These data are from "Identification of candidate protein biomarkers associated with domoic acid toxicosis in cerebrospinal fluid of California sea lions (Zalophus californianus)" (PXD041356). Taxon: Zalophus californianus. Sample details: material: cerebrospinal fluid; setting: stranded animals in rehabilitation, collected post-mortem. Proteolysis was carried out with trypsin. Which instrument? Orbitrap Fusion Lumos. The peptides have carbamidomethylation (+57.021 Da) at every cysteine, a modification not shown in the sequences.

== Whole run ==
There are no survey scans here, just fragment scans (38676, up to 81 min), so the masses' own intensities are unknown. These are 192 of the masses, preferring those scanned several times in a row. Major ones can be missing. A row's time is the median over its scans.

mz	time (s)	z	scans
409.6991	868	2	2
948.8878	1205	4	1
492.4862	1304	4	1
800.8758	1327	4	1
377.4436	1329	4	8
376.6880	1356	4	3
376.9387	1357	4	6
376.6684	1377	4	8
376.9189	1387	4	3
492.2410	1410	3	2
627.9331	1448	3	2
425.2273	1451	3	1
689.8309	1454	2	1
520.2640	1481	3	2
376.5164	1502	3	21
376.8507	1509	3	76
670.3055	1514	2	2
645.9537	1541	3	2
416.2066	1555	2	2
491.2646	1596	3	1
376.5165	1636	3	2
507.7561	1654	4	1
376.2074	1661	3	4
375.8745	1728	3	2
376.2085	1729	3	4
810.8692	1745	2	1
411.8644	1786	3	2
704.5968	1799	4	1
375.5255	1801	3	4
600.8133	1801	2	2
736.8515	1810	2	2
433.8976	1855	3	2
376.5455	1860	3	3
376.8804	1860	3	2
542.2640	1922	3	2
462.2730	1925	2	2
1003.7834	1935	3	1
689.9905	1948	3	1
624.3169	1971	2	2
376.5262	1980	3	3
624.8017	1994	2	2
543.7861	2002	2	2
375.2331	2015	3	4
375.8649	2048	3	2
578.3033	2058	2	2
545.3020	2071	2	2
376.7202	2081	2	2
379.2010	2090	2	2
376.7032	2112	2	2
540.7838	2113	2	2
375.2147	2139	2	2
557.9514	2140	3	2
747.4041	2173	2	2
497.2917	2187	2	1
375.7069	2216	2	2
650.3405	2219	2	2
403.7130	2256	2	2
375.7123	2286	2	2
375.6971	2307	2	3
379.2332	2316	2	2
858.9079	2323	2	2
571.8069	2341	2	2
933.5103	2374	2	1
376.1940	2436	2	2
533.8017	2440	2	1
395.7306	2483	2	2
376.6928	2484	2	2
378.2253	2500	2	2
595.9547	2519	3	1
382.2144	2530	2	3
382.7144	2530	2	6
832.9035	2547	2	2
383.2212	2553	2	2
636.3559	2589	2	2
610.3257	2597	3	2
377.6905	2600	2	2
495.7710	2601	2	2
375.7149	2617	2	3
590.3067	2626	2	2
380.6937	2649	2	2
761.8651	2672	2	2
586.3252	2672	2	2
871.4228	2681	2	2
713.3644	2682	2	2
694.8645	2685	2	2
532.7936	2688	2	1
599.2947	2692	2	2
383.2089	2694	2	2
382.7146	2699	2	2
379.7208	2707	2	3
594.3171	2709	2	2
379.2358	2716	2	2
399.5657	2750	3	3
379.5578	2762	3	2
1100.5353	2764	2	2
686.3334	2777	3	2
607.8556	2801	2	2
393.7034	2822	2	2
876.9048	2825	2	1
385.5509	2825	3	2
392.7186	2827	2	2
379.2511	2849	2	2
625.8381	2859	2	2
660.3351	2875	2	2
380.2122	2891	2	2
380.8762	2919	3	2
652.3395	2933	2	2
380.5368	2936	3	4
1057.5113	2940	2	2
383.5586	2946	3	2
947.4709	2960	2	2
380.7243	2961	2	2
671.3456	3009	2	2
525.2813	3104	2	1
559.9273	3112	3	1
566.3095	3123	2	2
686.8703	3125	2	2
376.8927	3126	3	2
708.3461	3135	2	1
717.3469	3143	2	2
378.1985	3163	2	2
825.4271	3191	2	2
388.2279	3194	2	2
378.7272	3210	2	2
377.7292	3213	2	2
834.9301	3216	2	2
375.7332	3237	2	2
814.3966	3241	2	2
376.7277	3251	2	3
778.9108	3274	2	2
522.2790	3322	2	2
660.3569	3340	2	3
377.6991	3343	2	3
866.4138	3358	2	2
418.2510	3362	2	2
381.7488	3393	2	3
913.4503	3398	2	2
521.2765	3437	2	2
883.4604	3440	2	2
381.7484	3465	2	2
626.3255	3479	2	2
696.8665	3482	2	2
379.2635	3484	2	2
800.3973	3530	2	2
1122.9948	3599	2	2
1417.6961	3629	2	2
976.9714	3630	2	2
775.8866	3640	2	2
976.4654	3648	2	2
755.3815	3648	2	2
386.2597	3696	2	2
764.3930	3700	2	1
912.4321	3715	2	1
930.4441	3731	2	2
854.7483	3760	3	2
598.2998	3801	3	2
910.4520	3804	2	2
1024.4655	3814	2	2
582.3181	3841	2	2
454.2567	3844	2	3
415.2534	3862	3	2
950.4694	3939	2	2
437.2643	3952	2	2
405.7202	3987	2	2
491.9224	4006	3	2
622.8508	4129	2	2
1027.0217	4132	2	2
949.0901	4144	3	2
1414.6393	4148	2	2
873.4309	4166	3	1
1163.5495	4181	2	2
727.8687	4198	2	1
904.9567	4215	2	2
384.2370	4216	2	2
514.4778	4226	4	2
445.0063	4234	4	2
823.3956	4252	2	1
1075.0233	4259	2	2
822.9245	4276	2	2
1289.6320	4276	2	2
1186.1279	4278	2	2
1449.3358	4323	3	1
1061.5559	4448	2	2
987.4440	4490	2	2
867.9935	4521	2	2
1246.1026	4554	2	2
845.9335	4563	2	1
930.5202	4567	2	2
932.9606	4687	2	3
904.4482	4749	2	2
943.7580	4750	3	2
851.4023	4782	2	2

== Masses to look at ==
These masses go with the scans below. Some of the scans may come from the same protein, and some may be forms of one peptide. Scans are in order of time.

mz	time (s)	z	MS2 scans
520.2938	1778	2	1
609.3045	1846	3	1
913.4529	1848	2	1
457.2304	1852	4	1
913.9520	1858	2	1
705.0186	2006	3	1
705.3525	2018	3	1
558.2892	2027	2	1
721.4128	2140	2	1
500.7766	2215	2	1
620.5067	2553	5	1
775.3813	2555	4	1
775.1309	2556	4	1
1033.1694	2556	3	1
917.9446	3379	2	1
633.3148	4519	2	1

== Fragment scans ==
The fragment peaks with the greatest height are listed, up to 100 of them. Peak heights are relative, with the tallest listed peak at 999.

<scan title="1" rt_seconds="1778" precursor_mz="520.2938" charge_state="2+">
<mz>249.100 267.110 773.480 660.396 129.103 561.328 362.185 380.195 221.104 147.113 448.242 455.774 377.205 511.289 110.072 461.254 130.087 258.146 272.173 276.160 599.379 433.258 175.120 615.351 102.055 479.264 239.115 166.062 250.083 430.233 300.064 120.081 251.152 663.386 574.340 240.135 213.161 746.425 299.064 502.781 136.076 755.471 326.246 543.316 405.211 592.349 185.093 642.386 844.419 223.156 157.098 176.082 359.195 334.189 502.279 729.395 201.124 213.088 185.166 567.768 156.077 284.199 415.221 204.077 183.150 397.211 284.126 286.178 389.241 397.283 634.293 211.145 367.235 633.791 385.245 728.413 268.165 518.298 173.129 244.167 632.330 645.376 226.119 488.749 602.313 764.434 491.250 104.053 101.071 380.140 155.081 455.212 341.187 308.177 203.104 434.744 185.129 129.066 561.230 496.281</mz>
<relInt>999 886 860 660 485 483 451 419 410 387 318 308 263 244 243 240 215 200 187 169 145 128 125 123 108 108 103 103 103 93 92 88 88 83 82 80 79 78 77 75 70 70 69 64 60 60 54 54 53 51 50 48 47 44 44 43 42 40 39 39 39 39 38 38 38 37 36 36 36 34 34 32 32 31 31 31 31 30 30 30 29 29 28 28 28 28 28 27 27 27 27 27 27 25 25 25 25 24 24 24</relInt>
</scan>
Proposed peptide: EHLVLATEK
Certainty: 99%
Matched peaks: 147.113 (y1), 276.160 (y2), 377.205 (y3), 448.242 (y4), 561.328 (y5), 660.396 (y6), 773.480 (y7), 455.774 (y8++), 267.110 (b2), 380.195 (b3), 479.264 (b4), 240.135 (b4++), 592.349 (b5), 663.386 (b6), 764.434 (b7), 129.103 (y1-H2O), 130.087 (y1-NH3), 258.146 (y2-H2O), 359.195 (y3-H2O), 430.233 (y4-H2O), 543.316 (y5-H2O), 642.386 (y6-H2O), 755.471 (y7-H2O), 249.100 (b2-H2O), 362.185 (b3-H2O), 461.254 (b4-H2O), 574.340 (b5-H2O), 645.376 (b6-H2O), 746.425 (b7-H2O), 102.055 (a1), 239.115 (a2), 511.289 (parent-H2O++), 185.129 (int LA), 185.166 (int LV-CO), 213.161 (int LV), 223.156 (int HL-CO), 251.152 (int HL), 268.165 (int LAT-H2O), 284.199 (int VLA), 286.178 (int LAT), 326.246 (int LVL), 385.245 (int VLAT), 397.283 (int LVLA), 415.221 (int LATE), 110.072 (immonium H)

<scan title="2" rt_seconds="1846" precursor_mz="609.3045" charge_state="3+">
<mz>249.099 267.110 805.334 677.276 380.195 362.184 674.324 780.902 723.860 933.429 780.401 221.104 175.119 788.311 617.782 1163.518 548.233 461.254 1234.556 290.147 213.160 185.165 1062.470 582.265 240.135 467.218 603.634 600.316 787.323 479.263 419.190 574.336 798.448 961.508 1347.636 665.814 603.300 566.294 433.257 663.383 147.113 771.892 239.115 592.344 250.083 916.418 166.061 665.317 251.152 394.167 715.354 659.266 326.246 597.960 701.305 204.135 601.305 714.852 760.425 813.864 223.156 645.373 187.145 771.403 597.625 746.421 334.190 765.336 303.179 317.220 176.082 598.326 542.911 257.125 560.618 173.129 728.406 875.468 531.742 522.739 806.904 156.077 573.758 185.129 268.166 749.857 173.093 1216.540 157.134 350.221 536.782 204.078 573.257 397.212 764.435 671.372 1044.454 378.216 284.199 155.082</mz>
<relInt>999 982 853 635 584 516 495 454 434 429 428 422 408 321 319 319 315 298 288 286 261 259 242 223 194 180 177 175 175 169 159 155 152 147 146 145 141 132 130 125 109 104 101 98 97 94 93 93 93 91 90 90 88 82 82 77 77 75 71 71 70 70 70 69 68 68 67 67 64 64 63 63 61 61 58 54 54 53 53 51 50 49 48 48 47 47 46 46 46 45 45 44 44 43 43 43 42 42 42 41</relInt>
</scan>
Against scan 1, the neutral mass is about 786.32 Da heavier. The peaks in common include scan 1's b2, b3, b4, b4++, b5, b6 and b7. Shifted by that mass: scan 1's y1 to 933.429 (y7 here), y2 to 1062.470 (y8 here), y3 to 1163.518 (y9 here), y4 to 1234.556 (y10 here), y5 to 1347.636 (y11 here).
Proposed peptide: EHLVLATEKQEEEDR
Certainty: 99%
Matched peaks: 175.119 (y1), 290.147 (y2), 419.190 (y3), 548.233 (y4), 677.276 (y5), 805.334 (y6), 933.429 (y7), 467.218 (y7++), 1062.470 (y8), 531.742 (y8++), 1163.518 (y9), 582.265 (y9++), 1234.556 (y10), 617.782 (y10++), 1347.636 (y11), 674.324 (y11++), 723.860 (y12++), 780.401 (y13++), 566.294 (y14+++), 267.110 (b2), 380.195 (b3), 479.263 (b4), 240.135 (b4++), 592.344 (b5), 663.383 (b6), 764.435 (b7), 659.266 (y5-H2O), 787.323 (y6-H2O), 788.311 (y6-NH3), 394.167 (y6-H2O++), 1044.454 (y8-H2O), 522.739 (y8-H2O++), 573.257 (y9-H2O++), 1216.540 (y10-H2O), 665.317 (y11-H2O++), 665.814 (y11-NH3++), 714.852 (y12-H2O++), 771.403 (y13-H2O++), 771.892 (y13-NH3++), 249.099 (b2-H2O), 362.184 (b3-H2O), 461.254 (b4-H2O), 574.336 (b5-H2O), 645.373 (b6-H2O), 746.421 (b7-H2O), 875.468 (b8-H2O), 239.115 (a2), 603.300 (parent-H2O+++), 603.634 (parent-NH3+++), 155.082 (int AT-H2O), 157.134 (int LA-CO), 173.093 (int AT), 185.129 (int LA), 185.165 (int LV-CO), 213.160 (int LV), 223.156 (int HL-CO), 251.152 (int HL), 284.199 (int VLA), 326.246 (int LVL), 350.221 (int HLV), 573.758 (y9-H2O++ M+1), 715.354 (y12-H2O++ M+1), 780.902 (y13++ M+1)

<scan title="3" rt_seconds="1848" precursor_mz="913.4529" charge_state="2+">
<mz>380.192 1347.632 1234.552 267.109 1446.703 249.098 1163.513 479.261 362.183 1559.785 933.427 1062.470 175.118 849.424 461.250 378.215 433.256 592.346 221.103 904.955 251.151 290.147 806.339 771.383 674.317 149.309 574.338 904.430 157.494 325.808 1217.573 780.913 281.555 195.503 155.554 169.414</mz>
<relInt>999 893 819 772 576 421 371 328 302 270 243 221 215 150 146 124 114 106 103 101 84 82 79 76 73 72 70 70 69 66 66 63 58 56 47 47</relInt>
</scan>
The same neutral mass as scan 2, at another charge and at about the same time. Shared peaks include that scan's y1, y2, y7, y8, y9, y10, y11 and y11++.
Proposed peptide: EHLVLATEKQEEEDR
Certainty: 99%
Matched peaks: 175.118 (y1), 290.147 (y2), 933.427 (y7), 1062.470 (y8), 1163.513 (y9), 1234.552 (y10), 1347.632 (y11), 674.317 (y11++), 1446.703 (y12), 1559.785 (y13), 267.109 (b2), 380.192 (b3), 479.261 (b4), 592.346 (b5), 249.098 (b2-H2O), 362.183 (b3-H2O), 461.250 (b4-H2O), 574.338 (b5-H2O), 251.151 (int HL)

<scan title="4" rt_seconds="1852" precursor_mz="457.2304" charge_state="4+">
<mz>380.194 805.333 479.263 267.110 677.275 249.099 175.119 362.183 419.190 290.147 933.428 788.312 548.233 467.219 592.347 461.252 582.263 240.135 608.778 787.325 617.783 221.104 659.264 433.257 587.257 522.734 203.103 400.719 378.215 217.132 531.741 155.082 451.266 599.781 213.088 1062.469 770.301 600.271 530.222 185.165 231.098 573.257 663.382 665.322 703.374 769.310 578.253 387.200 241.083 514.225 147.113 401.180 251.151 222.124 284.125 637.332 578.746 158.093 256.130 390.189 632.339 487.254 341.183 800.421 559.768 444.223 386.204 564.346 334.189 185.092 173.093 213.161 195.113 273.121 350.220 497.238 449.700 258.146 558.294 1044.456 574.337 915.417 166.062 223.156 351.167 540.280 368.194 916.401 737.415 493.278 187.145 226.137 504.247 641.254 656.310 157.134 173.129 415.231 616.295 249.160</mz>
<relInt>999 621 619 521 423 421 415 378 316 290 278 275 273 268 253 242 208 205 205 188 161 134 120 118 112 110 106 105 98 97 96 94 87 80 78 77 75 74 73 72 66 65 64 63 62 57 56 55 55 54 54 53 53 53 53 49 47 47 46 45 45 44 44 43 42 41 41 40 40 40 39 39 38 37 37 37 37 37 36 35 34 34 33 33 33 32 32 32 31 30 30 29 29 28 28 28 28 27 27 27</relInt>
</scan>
The same neutral mass as scan 2, in a different charge state and at about the same time. The peaks in common include that scan's y5, y6, y7, y7++, y8, y8++, y9++ and y10++.
Proposed peptide: EHLVLATEKQEEEDR
Certainty: 99%
Matched peaks: 175.119 (y1), 290.147 (y2), 419.190 (y3), 548.233 (y4), 677.275 (y5), 805.333 (y6), 933.428 (y7), 467.219 (y7++), 1062.469 (y8), 531.741 (y8++), 582.263 (y9++), 617.783 (y10++), 267.110 (b2), 380.194 (b3), 479.263 (b4), 240.135 (b4++), 592.347 (b5), 663.382 (b6), 158.093 (y1-NH3), 273.121 (y2-NH3), 401.180 (y3-H2O), 530.222 (y4-H2O), 659.264 (y5-H2O), 787.325 (y6-H2O), 788.312 (y6-NH3), 915.417 (y7-H2O), 916.401 (y7-NH3), 1044.456 (y8-H2O), 522.734 (y8-H2O++), 573.257 (y9-H2O++), 608.778 (y10-H2O++), 665.322 (y11-H2O++), 249.099 (b2-H2O), 362.183 (b3-H2O), 461.252 (b4-H2O), 574.337 (b5-H2O), 451.266 (a4), 155.082 (int AT-H2O), 173.093 (int AT), 185.165 (int LV-CO), 203.103 (int TE-CO), 213.088 (int TE-H2O), 213.161 (int LV), 223.156 (int HL-CO), 231.098 (int TE), 251.151 (int HL), 258.146 (int EK), 350.220 (int HLV), 368.194 (int EKQ-H2O), 386.204 (int EKQ), 487.254 (int TEKQ)

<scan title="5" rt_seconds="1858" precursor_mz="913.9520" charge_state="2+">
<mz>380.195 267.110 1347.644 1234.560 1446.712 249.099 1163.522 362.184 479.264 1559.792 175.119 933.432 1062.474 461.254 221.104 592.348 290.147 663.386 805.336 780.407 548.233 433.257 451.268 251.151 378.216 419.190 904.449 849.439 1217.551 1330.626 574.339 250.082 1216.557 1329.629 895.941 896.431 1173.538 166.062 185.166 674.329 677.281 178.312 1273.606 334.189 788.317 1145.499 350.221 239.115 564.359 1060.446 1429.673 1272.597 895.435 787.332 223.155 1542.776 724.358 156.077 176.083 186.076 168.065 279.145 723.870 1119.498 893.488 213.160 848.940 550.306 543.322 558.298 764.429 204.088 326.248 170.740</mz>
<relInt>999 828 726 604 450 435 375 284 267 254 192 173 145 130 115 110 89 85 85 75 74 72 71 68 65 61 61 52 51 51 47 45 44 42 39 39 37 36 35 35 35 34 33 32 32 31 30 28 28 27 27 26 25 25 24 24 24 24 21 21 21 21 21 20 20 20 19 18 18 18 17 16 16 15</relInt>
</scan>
Proposed peptide: EHLVLATEKQEEEDR picked at isotope +1
Certainty: 99%
Matched peaks: 175.119 (y1), 290.147 (y2), 419.190 (y3), 548.233 (y4), 677.281 (y5), 805.336 (y6), 933.432 (y7), 1062.474 (y8), 1163.522 (y9), 1234.560 (y10), 1347.644 (y11), 674.329 (y11++), 1446.712 (y12), 1559.792 (y13), 780.407 (y13++), 848.940 (y14++), 267.110 (b2), 380.195 (b3), 479.264 (b4), 592.348 (b5), 663.386 (b6), 764.429 (b7), 787.332 (y6-H2O), 788.317 (y6-NH3), 1216.557 (y10-H2O), 1329.629 (y11-H2O), 1330.626 (y11-NH3), 1542.776 (y13-NH3), 249.099 (b2-H2O), 362.184 (b3-H2O), 461.254 (b4-H2O), 574.339 (b5-H2O), 239.115 (a2), 451.268 (a4), 904.449 (parent-H2O++), 185.166 (int LV-CO), 213.160 (int LV), 223.155 (int HL-CO), 251.151 (int HL), 326.248 (int LVL), 350.221 (int HLV), 849.439 (y14++ M+1), 1217.551 (y10-H2O M+1)

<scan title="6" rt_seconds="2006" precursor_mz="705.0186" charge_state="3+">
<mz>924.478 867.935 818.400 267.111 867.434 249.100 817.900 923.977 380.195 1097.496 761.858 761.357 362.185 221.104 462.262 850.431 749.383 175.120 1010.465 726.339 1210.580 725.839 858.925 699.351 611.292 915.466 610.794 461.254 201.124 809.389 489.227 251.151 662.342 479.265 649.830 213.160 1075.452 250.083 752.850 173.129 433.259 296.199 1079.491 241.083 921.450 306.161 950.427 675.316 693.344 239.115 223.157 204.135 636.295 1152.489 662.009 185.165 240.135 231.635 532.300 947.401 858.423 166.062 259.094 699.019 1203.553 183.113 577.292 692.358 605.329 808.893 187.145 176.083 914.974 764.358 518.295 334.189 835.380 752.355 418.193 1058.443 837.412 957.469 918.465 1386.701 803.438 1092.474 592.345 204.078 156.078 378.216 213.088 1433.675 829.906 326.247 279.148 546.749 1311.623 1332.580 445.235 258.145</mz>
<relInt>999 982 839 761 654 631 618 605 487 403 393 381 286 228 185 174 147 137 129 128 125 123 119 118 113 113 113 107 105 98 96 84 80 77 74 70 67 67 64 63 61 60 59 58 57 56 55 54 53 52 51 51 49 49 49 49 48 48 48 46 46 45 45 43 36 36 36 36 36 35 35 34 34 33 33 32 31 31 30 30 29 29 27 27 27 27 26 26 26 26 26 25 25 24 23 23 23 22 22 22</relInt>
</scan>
Relative to scan 4, this peptide measures about 287.14 Da heavier. The peaks in common include scan 4's b2, b3, b4, b4++, b5 and y1. Moved by the same mass, divided by the ion's charge: that scan's y2 to 577.292 (y4 here), y4 to 835.380 (y6 here), y6 to 1092.474 (y8 here), y7++ to 610.794 (y9++ here), y8++ to 675.316 (y10++ here).
Proposed peptide: EHLVLATEKQEEEDRMR
Certainty: 99%
Matched peaks: 175.120 (y1), 306.161 (y2), 462.262 (y3), 231.635 (y3++), 577.292 (y4), 835.380 (y6), 418.193 (y6++), 1092.474 (y8), 546.749 (y8++), 610.794 (y9++), 675.316 (y10++), 725.839 (y11++), 761.357 (y12++), 817.900 (y13++), 867.434 (y14++), 923.977 (y15++), 662.009 (y16+++), 267.111 (b2), 380.195 (b3), 479.265 (b4), 240.135 (b4++), 592.345 (b5), 445.235 (y3-NH3), 947.401 (y7-NH3), 1075.452 (y8-NH3), 1203.553 (y9-NH3), 1332.580 (y10-NH3), 752.355 (y12-H2O++), 752.850 (y12-NH3++), 808.893 (y13-H2O++), 809.389 (y13-NH3++), 858.423 (y14-H2O++), 858.925 (y14-NH3++), 914.974 (y15-H2O++), 915.466 (y15-NH3++), 249.100 (b2-H2O), 362.185 (b3-H2O), 461.254 (b4-H2O), 239.115 (a2), 699.019 (parent-H2O+++), 699.351 (parent-NH3+++), 185.165 (int LV-CO), 213.160 (int LV), 223.157 (int HL-CO), 241.083 (int EE-H2O), 251.151 (int HL), 258.145 (int EK), 259.094 (int EE), 326.247 (int LVL), 611.292 (y9++ M+1), 662.342 (y16+++ M+1), 726.339 (y11++ M+1), 761.858 (y12++ M+1), 818.400 (y13++ M+1), 867.935 (y14++ M+1), 924.478 (y15++ M+1)

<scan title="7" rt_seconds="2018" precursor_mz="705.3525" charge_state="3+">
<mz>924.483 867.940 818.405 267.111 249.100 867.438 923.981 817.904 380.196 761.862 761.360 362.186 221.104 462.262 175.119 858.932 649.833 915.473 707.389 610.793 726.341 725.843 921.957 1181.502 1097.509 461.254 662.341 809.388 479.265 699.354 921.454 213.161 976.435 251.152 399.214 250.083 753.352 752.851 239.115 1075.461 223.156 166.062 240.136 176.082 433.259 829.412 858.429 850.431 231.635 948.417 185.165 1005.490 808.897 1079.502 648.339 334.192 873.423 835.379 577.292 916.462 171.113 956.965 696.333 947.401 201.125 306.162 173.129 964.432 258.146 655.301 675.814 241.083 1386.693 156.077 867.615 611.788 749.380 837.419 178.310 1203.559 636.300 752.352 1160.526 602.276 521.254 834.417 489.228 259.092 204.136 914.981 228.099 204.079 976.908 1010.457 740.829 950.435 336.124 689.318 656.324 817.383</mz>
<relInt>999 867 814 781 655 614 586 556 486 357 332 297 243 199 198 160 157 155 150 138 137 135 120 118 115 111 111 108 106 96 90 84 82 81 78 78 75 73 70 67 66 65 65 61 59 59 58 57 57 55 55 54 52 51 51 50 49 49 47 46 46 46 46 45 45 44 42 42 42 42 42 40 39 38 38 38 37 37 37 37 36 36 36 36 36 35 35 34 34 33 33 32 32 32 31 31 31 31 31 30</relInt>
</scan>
Proposed peptide: EHLVLATEKQEEEDRMR picked at isotope +1
Certainty: 99%
Matched peaks: 175.119 (y1), 306.162 (y2), 462.262 (y3), 231.635 (y3++), 577.292 (y4), 835.379 (y6), 964.432 (y7), 610.793 (y9++), 725.843 (y11++), 761.360 (y12++), 817.904 (y13++), 867.438 (y14++), 923.981 (y15++), 267.111 (b2), 380.196 (b3), 479.265 (b4), 240.136 (b4++), 689.318 (y5-NH3), 947.401 (y7-NH3), 1075.461 (y8-NH3), 1203.559 (y9-NH3), 602.276 (y9-NH3++), 752.352 (y12-H2O++), 752.851 (y12-NH3++), 808.897 (y13-H2O++), 809.388 (y13-NH3++), 858.429 (y14-H2O++), 858.932 (y14-NH3++), 914.981 (y15-H2O++), 915.473 (y15-NH3++), 249.100 (b2-H2O), 362.186 (b3-H2O), 461.254 (b4-H2O), 239.115 (a2), 699.354 (parent-NH3+++), 185.165 (int LV-CO), 213.161 (int LV), 223.156 (int HL-CO), 251.152 (int HL), 258.146 (int EK), 726.341 (y11++ M+1), 753.352 (y12-NH3++ M+1), 761.862 (y12++ M+1), 818.405 (y13++ M+1), 867.940 (y14++ M+1), 924.483 (y15++ M+1)

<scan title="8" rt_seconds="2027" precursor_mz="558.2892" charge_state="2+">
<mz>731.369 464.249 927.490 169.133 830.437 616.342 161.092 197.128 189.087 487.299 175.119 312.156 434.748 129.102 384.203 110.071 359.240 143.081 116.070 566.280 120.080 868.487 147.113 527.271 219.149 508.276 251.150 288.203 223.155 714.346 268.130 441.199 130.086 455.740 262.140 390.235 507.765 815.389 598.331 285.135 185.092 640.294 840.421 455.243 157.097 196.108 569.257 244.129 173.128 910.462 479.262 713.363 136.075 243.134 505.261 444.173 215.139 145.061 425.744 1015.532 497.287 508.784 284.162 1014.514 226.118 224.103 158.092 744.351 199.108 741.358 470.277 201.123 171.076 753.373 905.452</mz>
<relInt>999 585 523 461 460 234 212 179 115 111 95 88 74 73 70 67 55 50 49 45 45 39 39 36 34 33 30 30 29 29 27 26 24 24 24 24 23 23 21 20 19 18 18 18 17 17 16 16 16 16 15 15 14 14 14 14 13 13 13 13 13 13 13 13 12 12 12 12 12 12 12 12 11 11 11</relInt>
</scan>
Proposed peptide: TSPVDEQALR
Certainty: 99%
Matched peaks: 175.119 (y1), 288.203 (y2), 359.240 (y3), 487.299 (y4), 616.342 (y5), 731.369 (y6), 830.437 (y7), 927.490 (y8), 464.249 (y8++), 1014.514 (y9), 507.765 (y9++), 189.087 (b2), 158.092 (y1-NH3), 470.277 (y4-NH3), 598.331 (y5-H2O), 713.363 (y6-H2O), 714.346 (y6-NH3), 910.462 (y8-NH3), 455.243 (y8-H2O++), 455.740 (y8-NH3++), 171.076 (b2-H2O), 268.130 (b3-H2O), 161.092 (a2), 157.097 (int SP-CO), 169.133 (int PV-CO), 185.092 (int SP), 197.128 (int PV), 284.162 (int SPV), 312.156 (int PVD), 441.199 (int PVDE), 444.173 (int DEQA), 569.257 (int PVDEQ), 640.294 (int PVDEQA)
Apparently also in the isolation window: VFHILDKDK (2+, m/z 557.82): 147.113 (y1), 262.140 (y2), 384.203 (b3), 390.235 (y3), 497.287 (b4), 505.261 (y4), 868.487 (y7)

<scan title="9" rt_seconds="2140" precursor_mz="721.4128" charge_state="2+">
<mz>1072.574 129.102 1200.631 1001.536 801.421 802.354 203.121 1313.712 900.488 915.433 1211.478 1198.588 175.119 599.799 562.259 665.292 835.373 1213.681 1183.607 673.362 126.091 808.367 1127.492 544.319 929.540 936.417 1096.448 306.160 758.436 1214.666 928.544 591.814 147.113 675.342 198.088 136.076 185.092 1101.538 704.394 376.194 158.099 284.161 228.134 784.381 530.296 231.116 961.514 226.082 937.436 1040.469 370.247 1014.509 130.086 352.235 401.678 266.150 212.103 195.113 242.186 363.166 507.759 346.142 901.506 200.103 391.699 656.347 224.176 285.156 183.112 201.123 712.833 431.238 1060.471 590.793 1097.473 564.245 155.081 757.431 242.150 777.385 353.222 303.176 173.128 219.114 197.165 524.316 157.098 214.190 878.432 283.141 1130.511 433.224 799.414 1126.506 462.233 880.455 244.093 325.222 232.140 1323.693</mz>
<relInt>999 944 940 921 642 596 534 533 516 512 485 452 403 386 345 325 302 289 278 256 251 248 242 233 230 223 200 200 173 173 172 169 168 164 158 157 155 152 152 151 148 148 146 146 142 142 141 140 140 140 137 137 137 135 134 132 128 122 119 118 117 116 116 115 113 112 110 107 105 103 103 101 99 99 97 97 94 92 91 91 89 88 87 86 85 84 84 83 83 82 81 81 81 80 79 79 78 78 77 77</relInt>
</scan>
Proposed peptide: KLQATVQELQQR
Certainty: 99%
Matched peaks: 175.119 (y1), 303.176 (y2), 431.238 (y3), 544.319 (y4), 673.362 (y5), 801.421 (y6), 900.488 (y7), 1001.536 (y8), 1072.574 (y9), 1200.631 (y10), 1313.712 (y11), 242.186 (b2), 370.247 (b3), 1183.607 (y10-NH3), 591.814 (y10-H2O++), 224.176 (b2-H2O), 352.235 (b3-H2O), 353.222 (b3-NH3), 524.316 (b5-H2O), 214.190 (a2)
Apparently also in the isolation window: QDPSVLHTEEMR (2+, m/z 721.34): 244.093 (b2), 306.160 (y2), 564.245 (y4), 665.292 (y5), 777.385 (b7), 802.354 (y6), 878.432 (b8), 915.433 (y7), 1014.509 (y8), 1101.538 (y9), 1198.588 (y10)

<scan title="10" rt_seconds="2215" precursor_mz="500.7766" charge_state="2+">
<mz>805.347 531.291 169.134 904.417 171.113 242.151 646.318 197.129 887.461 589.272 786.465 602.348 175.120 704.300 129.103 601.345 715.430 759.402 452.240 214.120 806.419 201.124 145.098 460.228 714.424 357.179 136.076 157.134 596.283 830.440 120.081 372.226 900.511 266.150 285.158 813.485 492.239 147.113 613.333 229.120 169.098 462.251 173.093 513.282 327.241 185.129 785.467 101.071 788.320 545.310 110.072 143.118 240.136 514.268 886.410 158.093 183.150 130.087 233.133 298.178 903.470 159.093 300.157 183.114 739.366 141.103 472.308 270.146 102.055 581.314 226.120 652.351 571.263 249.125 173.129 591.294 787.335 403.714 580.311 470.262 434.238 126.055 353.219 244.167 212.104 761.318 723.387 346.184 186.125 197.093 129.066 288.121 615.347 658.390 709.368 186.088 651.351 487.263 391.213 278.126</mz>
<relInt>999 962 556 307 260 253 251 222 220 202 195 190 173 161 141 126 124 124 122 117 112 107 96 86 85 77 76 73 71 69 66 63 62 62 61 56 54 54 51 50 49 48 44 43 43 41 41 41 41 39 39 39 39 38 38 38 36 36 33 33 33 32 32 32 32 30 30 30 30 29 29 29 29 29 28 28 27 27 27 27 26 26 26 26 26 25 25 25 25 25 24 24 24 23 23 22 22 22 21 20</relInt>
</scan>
Proposed peptide: LGALDPTASR
Certainty: 99%
Matched peaks: 175.120 (y1), 434.238 (y4), 531.291 (y5), 266.150 (y5++), 646.318 (y6), 759.402 (y7), 830.440 (y8), 887.461 (y9), 171.113 (b2), 242.151 (b3), 470.262 (b5), 158.093 (y1-NH3), 513.282 (y5-H2O), 514.268 (y5-NH3), 143.118 (a2), 270.146 (int PTA), 300.157 (int ALD), 357.179 (int GALD)

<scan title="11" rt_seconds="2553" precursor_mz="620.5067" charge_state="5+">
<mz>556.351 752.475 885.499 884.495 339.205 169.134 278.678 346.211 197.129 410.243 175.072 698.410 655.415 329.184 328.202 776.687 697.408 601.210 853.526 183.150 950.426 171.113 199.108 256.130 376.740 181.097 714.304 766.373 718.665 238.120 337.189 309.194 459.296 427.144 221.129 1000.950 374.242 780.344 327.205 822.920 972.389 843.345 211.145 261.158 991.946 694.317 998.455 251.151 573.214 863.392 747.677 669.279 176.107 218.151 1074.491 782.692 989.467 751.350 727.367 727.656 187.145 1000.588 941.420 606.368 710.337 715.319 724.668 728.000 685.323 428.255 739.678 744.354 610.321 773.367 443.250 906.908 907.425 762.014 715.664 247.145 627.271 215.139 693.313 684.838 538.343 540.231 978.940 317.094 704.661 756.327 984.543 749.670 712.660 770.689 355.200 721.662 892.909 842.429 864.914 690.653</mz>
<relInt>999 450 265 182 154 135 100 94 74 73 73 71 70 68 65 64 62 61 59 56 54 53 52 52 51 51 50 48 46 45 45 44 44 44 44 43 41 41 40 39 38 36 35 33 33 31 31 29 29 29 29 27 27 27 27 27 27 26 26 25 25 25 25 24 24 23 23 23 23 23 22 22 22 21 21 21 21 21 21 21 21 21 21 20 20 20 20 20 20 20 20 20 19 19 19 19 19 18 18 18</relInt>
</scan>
Proposed peptide: SSCEHLEESNTERPKDPTFTPVPIQAK picked at isotope +1
Certainty: 99%
Matched peaks: 218.151 (y2), 346.211 (y3), 459.296 (y4), 556.351 (y5), 278.678 (y5++), 655.415 (y6), 752.475 (y7), 376.740 (y7++), 853.526 (y8), 1000.588 (y9), 175.072 (b2), 601.210 (b5), 714.304 (b6), 843.345 (b7), 972.389 (b8), 780.344 (b13++), 892.909 (b15++), 950.426 (b16++), 782.692 (b20+++), 328.202 (y3-H2O), 329.184 (y3-NH3), 317.094 (b3-H2O), 941.420 (b16-H2O++), 573.214 (a5), 169.134 (int PV-CO), 171.113 (int PT-CO), 181.097 (int PT-H2O), 183.150 (int PI-CO), 197.129 (int PV), 199.108 (int PT), 211.145 (int PI), 251.151 (int HL), 339.205 (int PIQ), 410.243 (int PIQA), 427.144 (int CEH), 540.231 (int CEHL), 606.368 (int PVPIQA)

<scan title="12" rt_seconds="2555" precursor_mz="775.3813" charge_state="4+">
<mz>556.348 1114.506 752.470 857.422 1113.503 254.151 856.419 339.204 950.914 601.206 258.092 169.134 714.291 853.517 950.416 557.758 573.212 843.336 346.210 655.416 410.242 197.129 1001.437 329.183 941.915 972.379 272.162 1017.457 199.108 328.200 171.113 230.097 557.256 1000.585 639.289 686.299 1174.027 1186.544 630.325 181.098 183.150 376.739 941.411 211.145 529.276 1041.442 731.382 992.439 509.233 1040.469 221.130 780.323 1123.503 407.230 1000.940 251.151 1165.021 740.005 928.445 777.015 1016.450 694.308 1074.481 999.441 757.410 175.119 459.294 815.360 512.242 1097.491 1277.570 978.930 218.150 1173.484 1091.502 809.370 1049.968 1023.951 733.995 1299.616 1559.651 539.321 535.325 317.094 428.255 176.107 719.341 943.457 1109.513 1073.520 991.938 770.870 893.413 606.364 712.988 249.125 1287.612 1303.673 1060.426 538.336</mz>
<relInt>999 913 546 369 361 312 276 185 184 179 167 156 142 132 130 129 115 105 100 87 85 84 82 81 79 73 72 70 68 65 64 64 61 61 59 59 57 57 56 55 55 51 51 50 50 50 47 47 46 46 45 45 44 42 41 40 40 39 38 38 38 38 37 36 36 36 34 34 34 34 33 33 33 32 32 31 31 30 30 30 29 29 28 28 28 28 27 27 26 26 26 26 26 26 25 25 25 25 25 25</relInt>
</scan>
Proposed peptide: SSCEHLEESNTERPKDPTFTPVPIQAK picked at isotope +1
Certainty: 98%
Matched peaks: 218.150 (y2), 346.210 (y3), 459.294 (y4), 556.348 (y5), 655.416 (y6), 752.470 (y7), 376.739 (y7++), 853.517 (y8), 1000.585 (y9), 601.206 (b5), 714.291 (b6), 843.336 (b7), 972.379 (b8), 1559.651 (b13), 780.323 (b13++), 950.416 (b16++), 328.200 (y3-H2O), 329.183 (y3-NH3), 539.321 (y5-NH3), 317.094 (b3-H2O), 941.411 (b16-H2O++), 1040.469 (b18-H2O++), 1165.021 (b20-NH3++), 573.212 (a5), 686.299 (a6), 770.870 (parent-NH3++++), 339.204 (int PIQ), 410.242 (int PIQA), 535.325 (int PVPIQ), 606.364 (int PVPIQA), 941.915 (b16-H2O++ M+1), 950.914 (b16++ M+1)

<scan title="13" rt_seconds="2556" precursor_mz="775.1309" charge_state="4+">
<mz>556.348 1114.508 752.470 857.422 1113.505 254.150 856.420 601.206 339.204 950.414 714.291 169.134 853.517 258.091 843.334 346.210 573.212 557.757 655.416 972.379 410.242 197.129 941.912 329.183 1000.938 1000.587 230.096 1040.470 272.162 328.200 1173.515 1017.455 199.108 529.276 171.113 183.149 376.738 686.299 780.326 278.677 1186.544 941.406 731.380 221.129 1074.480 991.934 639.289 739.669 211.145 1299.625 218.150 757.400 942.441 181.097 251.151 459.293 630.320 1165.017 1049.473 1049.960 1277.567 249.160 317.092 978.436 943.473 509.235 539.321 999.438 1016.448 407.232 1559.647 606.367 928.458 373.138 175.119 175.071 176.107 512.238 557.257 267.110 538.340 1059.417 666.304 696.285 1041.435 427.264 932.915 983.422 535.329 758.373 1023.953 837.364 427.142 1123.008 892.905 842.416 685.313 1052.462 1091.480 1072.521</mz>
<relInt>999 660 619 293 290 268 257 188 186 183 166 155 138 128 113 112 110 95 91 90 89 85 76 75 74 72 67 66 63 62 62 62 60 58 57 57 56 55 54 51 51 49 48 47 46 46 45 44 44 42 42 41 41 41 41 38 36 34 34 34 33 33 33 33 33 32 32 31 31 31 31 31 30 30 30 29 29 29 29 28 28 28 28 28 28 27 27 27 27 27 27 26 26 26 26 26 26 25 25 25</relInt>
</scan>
Proposed peptide: SSCEHLEESNTERPKDPTFTPVPIQAK
Certainty: 99%
Matched peaks: 218.150 (y2), 346.210 (y3), 459.293 (y4), 556.348 (y5), 278.677 (y5++), 655.416 (y6), 752.470 (y7), 376.738 (y7++), 853.517 (y8), 427.264 (y8++), 1000.587 (y9), 175.071 (b2), 601.206 (b5), 714.291 (b6), 843.334 (b7), 972.379 (b8), 1059.417 (b9), 1559.647 (b13), 780.326 (b13++), 892.905 (b15++), 950.414 (b16++), 1049.473 (b18++), 1123.008 (b19++), 1173.515 (b20++), 328.200 (y3-H2O), 329.183 (y3-NH3), 539.321 (y5-NH3), 317.092 (b3-H2O), 696.285 (b6-H2O), 941.406 (b16-H2O++), 1165.017 (b20-NH3++), 573.212 (a5), 686.299 (a6), 169.134 (int PV-CO), 171.113 (int PT-CO), 181.097 (int PT-H2O), 183.149 (int PI-CO), 197.129 (int PV), 199.108 (int PT), 211.145 (int PI), 251.151 (int HL), 267.110 (int EH), 339.204 (int PIQ), 410.242 (int PIQA), 427.142 (int CEH), 509.235 (int EHLE), 535.329 (int PVPIQ), 606.367 (int PVPIQA), 941.912 (b16-H2O++ M+1)
Apparently also in the isolation window: ASLYPCPETPQER (2+, m/z 774.36): 175.119 (y1), 272.162 (b3), 529.276 (y4), 630.320 (y5), 856.420 (y7), 1016.448 (y8), 1113.505 (y9)

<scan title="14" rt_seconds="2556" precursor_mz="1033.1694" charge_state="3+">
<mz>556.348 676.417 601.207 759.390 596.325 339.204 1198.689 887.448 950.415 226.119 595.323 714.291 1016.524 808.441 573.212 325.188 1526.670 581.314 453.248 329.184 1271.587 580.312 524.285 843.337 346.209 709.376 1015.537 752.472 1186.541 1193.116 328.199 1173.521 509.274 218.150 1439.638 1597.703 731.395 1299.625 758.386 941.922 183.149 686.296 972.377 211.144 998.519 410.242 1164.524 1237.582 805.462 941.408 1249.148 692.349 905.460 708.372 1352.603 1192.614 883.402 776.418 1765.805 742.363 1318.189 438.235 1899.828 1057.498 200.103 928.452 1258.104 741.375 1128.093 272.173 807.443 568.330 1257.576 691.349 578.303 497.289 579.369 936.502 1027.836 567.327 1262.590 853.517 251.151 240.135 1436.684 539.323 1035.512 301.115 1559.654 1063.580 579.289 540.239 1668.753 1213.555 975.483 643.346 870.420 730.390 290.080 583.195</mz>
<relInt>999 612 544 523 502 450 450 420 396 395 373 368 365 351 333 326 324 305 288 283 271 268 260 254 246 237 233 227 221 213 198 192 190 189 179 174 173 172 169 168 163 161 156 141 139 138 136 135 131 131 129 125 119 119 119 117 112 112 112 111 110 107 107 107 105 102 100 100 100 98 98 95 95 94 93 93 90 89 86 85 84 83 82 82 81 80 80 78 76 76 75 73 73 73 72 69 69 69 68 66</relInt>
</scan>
The same neutral mass as scan 13, in a different charge state and at about the same time. Recurring here: that scan's b13, b16++, b20++, y2, y3, y5, y7 and y8.
Proposed peptide: SSCEHLEESNTERPKDPTFTPVPIQAK
Certainty: 90%
Matched peaks: 218.150 (y2), 346.209 (y3), 556.348 (y5), 752.472 (y7), 853.517 (y8), 1198.689 (y11), 1063.580 (y19++), 1128.093 (y20++), 1192.614 (y21++), 1249.148 (y22++), 601.207 (b5), 714.291 (b6), 843.337 (b7), 972.377 (b8), 1559.654 (b13), 1899.828 (b16), 950.415 (b16++), 1173.521 (b20++), 1271.587 (b22++), 328.199 (y3-H2O), 329.184 (y3-NH3), 539.323 (y5-NH3), 583.195 (b5-H2O), 941.408 (b16-H2O++), 1164.524 (b20-H2O++), 1262.590 (b22-H2O++), 573.212 (a5), 686.296 (a6), 339.204 (int PIQ), 410.242 (int PIQA), 438.235 (int PKDP), 497.289 (int RPKD), 643.346 (int PTFTPV), 1193.116 (y21++ M+1)

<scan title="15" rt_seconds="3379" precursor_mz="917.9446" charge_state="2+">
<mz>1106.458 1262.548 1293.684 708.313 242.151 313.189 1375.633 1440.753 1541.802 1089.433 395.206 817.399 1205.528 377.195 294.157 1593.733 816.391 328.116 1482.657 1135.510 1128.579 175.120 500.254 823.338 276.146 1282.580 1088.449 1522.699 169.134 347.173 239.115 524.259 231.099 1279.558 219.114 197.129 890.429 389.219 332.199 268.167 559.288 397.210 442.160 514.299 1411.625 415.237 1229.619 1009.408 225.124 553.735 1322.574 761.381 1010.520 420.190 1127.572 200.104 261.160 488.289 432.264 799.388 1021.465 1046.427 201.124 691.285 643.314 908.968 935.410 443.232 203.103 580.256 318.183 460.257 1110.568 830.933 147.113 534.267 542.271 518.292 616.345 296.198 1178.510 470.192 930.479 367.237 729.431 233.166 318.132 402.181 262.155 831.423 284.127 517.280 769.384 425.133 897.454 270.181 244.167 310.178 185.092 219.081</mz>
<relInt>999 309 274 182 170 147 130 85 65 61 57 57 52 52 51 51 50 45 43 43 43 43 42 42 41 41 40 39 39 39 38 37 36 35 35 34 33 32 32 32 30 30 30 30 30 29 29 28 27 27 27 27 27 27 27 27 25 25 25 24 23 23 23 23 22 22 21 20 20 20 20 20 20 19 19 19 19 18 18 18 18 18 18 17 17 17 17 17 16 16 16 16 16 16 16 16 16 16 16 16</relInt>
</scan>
Proposed peptide: LQAFLGVPGEDQGCTSR
Certainty: 99%
Matched peaks: 175.120 (y1), 262.155 (y2), 580.256 (y5), 708.313 (y6), 823.338 (y7), 1009.408 (y9), 1106.458 (y10), 553.735 (y10++), 1205.528 (y11), 1262.548 (y12), 1375.633 (y13), 1522.699 (y14), 1593.733 (y15), 242.151 (b2), 313.189 (b3), 460.257 (b4), 729.431 (b7), 1127.572 (b11), 691.285 (y6-NH3), 1088.449 (y10-H2O), 1089.433 (y10-NH3), 225.124 (b2-NH3), 443.232 (b4-NH3), 432.264 (a4), 169.134 (int VP-CO), 197.129 (int VP), 200.104 (int QA), 219.114 (int AF), 233.166 (int FL-CO), 261.160 (int FL), 270.181 (int LGV), 284.127 (int PGE), 318.183 (int FLG), 332.199 (int AFL), 347.173 (int QAF), 367.237 (int LGVP), 389.219 (int AFLG)

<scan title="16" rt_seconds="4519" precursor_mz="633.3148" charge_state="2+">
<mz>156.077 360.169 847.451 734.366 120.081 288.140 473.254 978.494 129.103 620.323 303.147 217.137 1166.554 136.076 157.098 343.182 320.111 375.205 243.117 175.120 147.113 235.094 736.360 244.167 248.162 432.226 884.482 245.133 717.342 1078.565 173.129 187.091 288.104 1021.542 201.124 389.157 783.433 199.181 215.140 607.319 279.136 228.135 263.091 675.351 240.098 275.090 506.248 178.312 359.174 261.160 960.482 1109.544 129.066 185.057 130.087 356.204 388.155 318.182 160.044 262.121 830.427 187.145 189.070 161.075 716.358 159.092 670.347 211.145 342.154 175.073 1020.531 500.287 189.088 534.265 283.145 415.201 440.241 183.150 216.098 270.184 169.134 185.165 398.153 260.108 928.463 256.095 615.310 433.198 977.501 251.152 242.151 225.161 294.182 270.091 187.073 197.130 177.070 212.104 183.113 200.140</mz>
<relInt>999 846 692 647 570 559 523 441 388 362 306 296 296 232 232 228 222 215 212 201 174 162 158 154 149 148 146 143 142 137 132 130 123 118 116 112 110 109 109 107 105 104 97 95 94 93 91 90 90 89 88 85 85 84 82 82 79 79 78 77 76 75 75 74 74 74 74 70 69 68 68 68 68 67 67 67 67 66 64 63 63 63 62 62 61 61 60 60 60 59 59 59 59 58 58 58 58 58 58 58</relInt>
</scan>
Proposed peptide: VGMMLNFLGFH
Certainty: 99%
Matched peaks: 156.077 (y1), 303.147 (y2), 360.169 (y3), 473.254 (y4), 620.323 (y5), 734.366 (y6), 847.451 (y7), 978.494 (y8), 1109.544 (y9), 1166.554 (y10), 157.098 (b2), 288.140 (b3), 717.342 (y6-NH3), 359.174 (y6-NH3++), 830.427 (y7-NH3), 129.103 (a2), 161.075 (int GM-CO), 189.070 (int GM), 200.140 (int LN-CO), 217.137 (int ML-CO), 228.135 (int LN), 235.094 (int MM-CO), 245.133 (int ML), 261.160 (int FL), 262.121 (int NF), 263.091 (int MM), 318.182 (int FLG), 320.111 (int GMM), 375.205 (int LNF), 432.226 (int NFLG), 433.198 (int GMML), 506.248 (int MLNF), 120.081 (immonium F)

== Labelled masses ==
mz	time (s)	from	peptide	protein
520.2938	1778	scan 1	EHLVLATEK	AGT
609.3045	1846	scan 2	EHLVLATEKQEEEDR	AGT
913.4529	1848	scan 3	EHLVLATEKQEEEDR	AGT
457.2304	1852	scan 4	EHLVLATEKQEEEDR	AGT
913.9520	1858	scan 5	EHLVLATEKQEEEDR picked at isotope +1	AGT
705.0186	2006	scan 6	EHLVLATEKQEEEDRMR	AGT
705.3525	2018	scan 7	EHLVLATEKQEEEDRMR picked at isotope +1	AGT
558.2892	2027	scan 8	TSPVDEQALR	AGT
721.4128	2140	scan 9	KLQATVQELQQR	CORO1A
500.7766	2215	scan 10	LGALDPTASR	AGT
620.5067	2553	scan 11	SSCEHLEESNTERPKDPTFTPVPIQAK picked at isotope +1	AGT
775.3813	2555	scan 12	SSCEHLEESNTERPKDPTFTPVPIQAK picked at isotope +1	AGT
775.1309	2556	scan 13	SSCEHLEESNTERPKDPTFTPVPIQAK	AGT
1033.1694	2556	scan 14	SSCEHLEESNTERPKDPTFTPVPIQAK	AGT
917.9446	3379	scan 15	LQAFLGVPGEDQGCTSR	AGT
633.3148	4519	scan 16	VGMMLNFLGFH	AGT

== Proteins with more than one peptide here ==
- Scans 1, 2, 3, 4, 5, 6, 7, 8, 10, 11, 12, 13, 14, 15 and 16: 8 peptides of Angiotensinogen (AGT, A0A6J2D9B9). These scans cover residues 40-93, 97-107 and 138-164 of its 477 residues.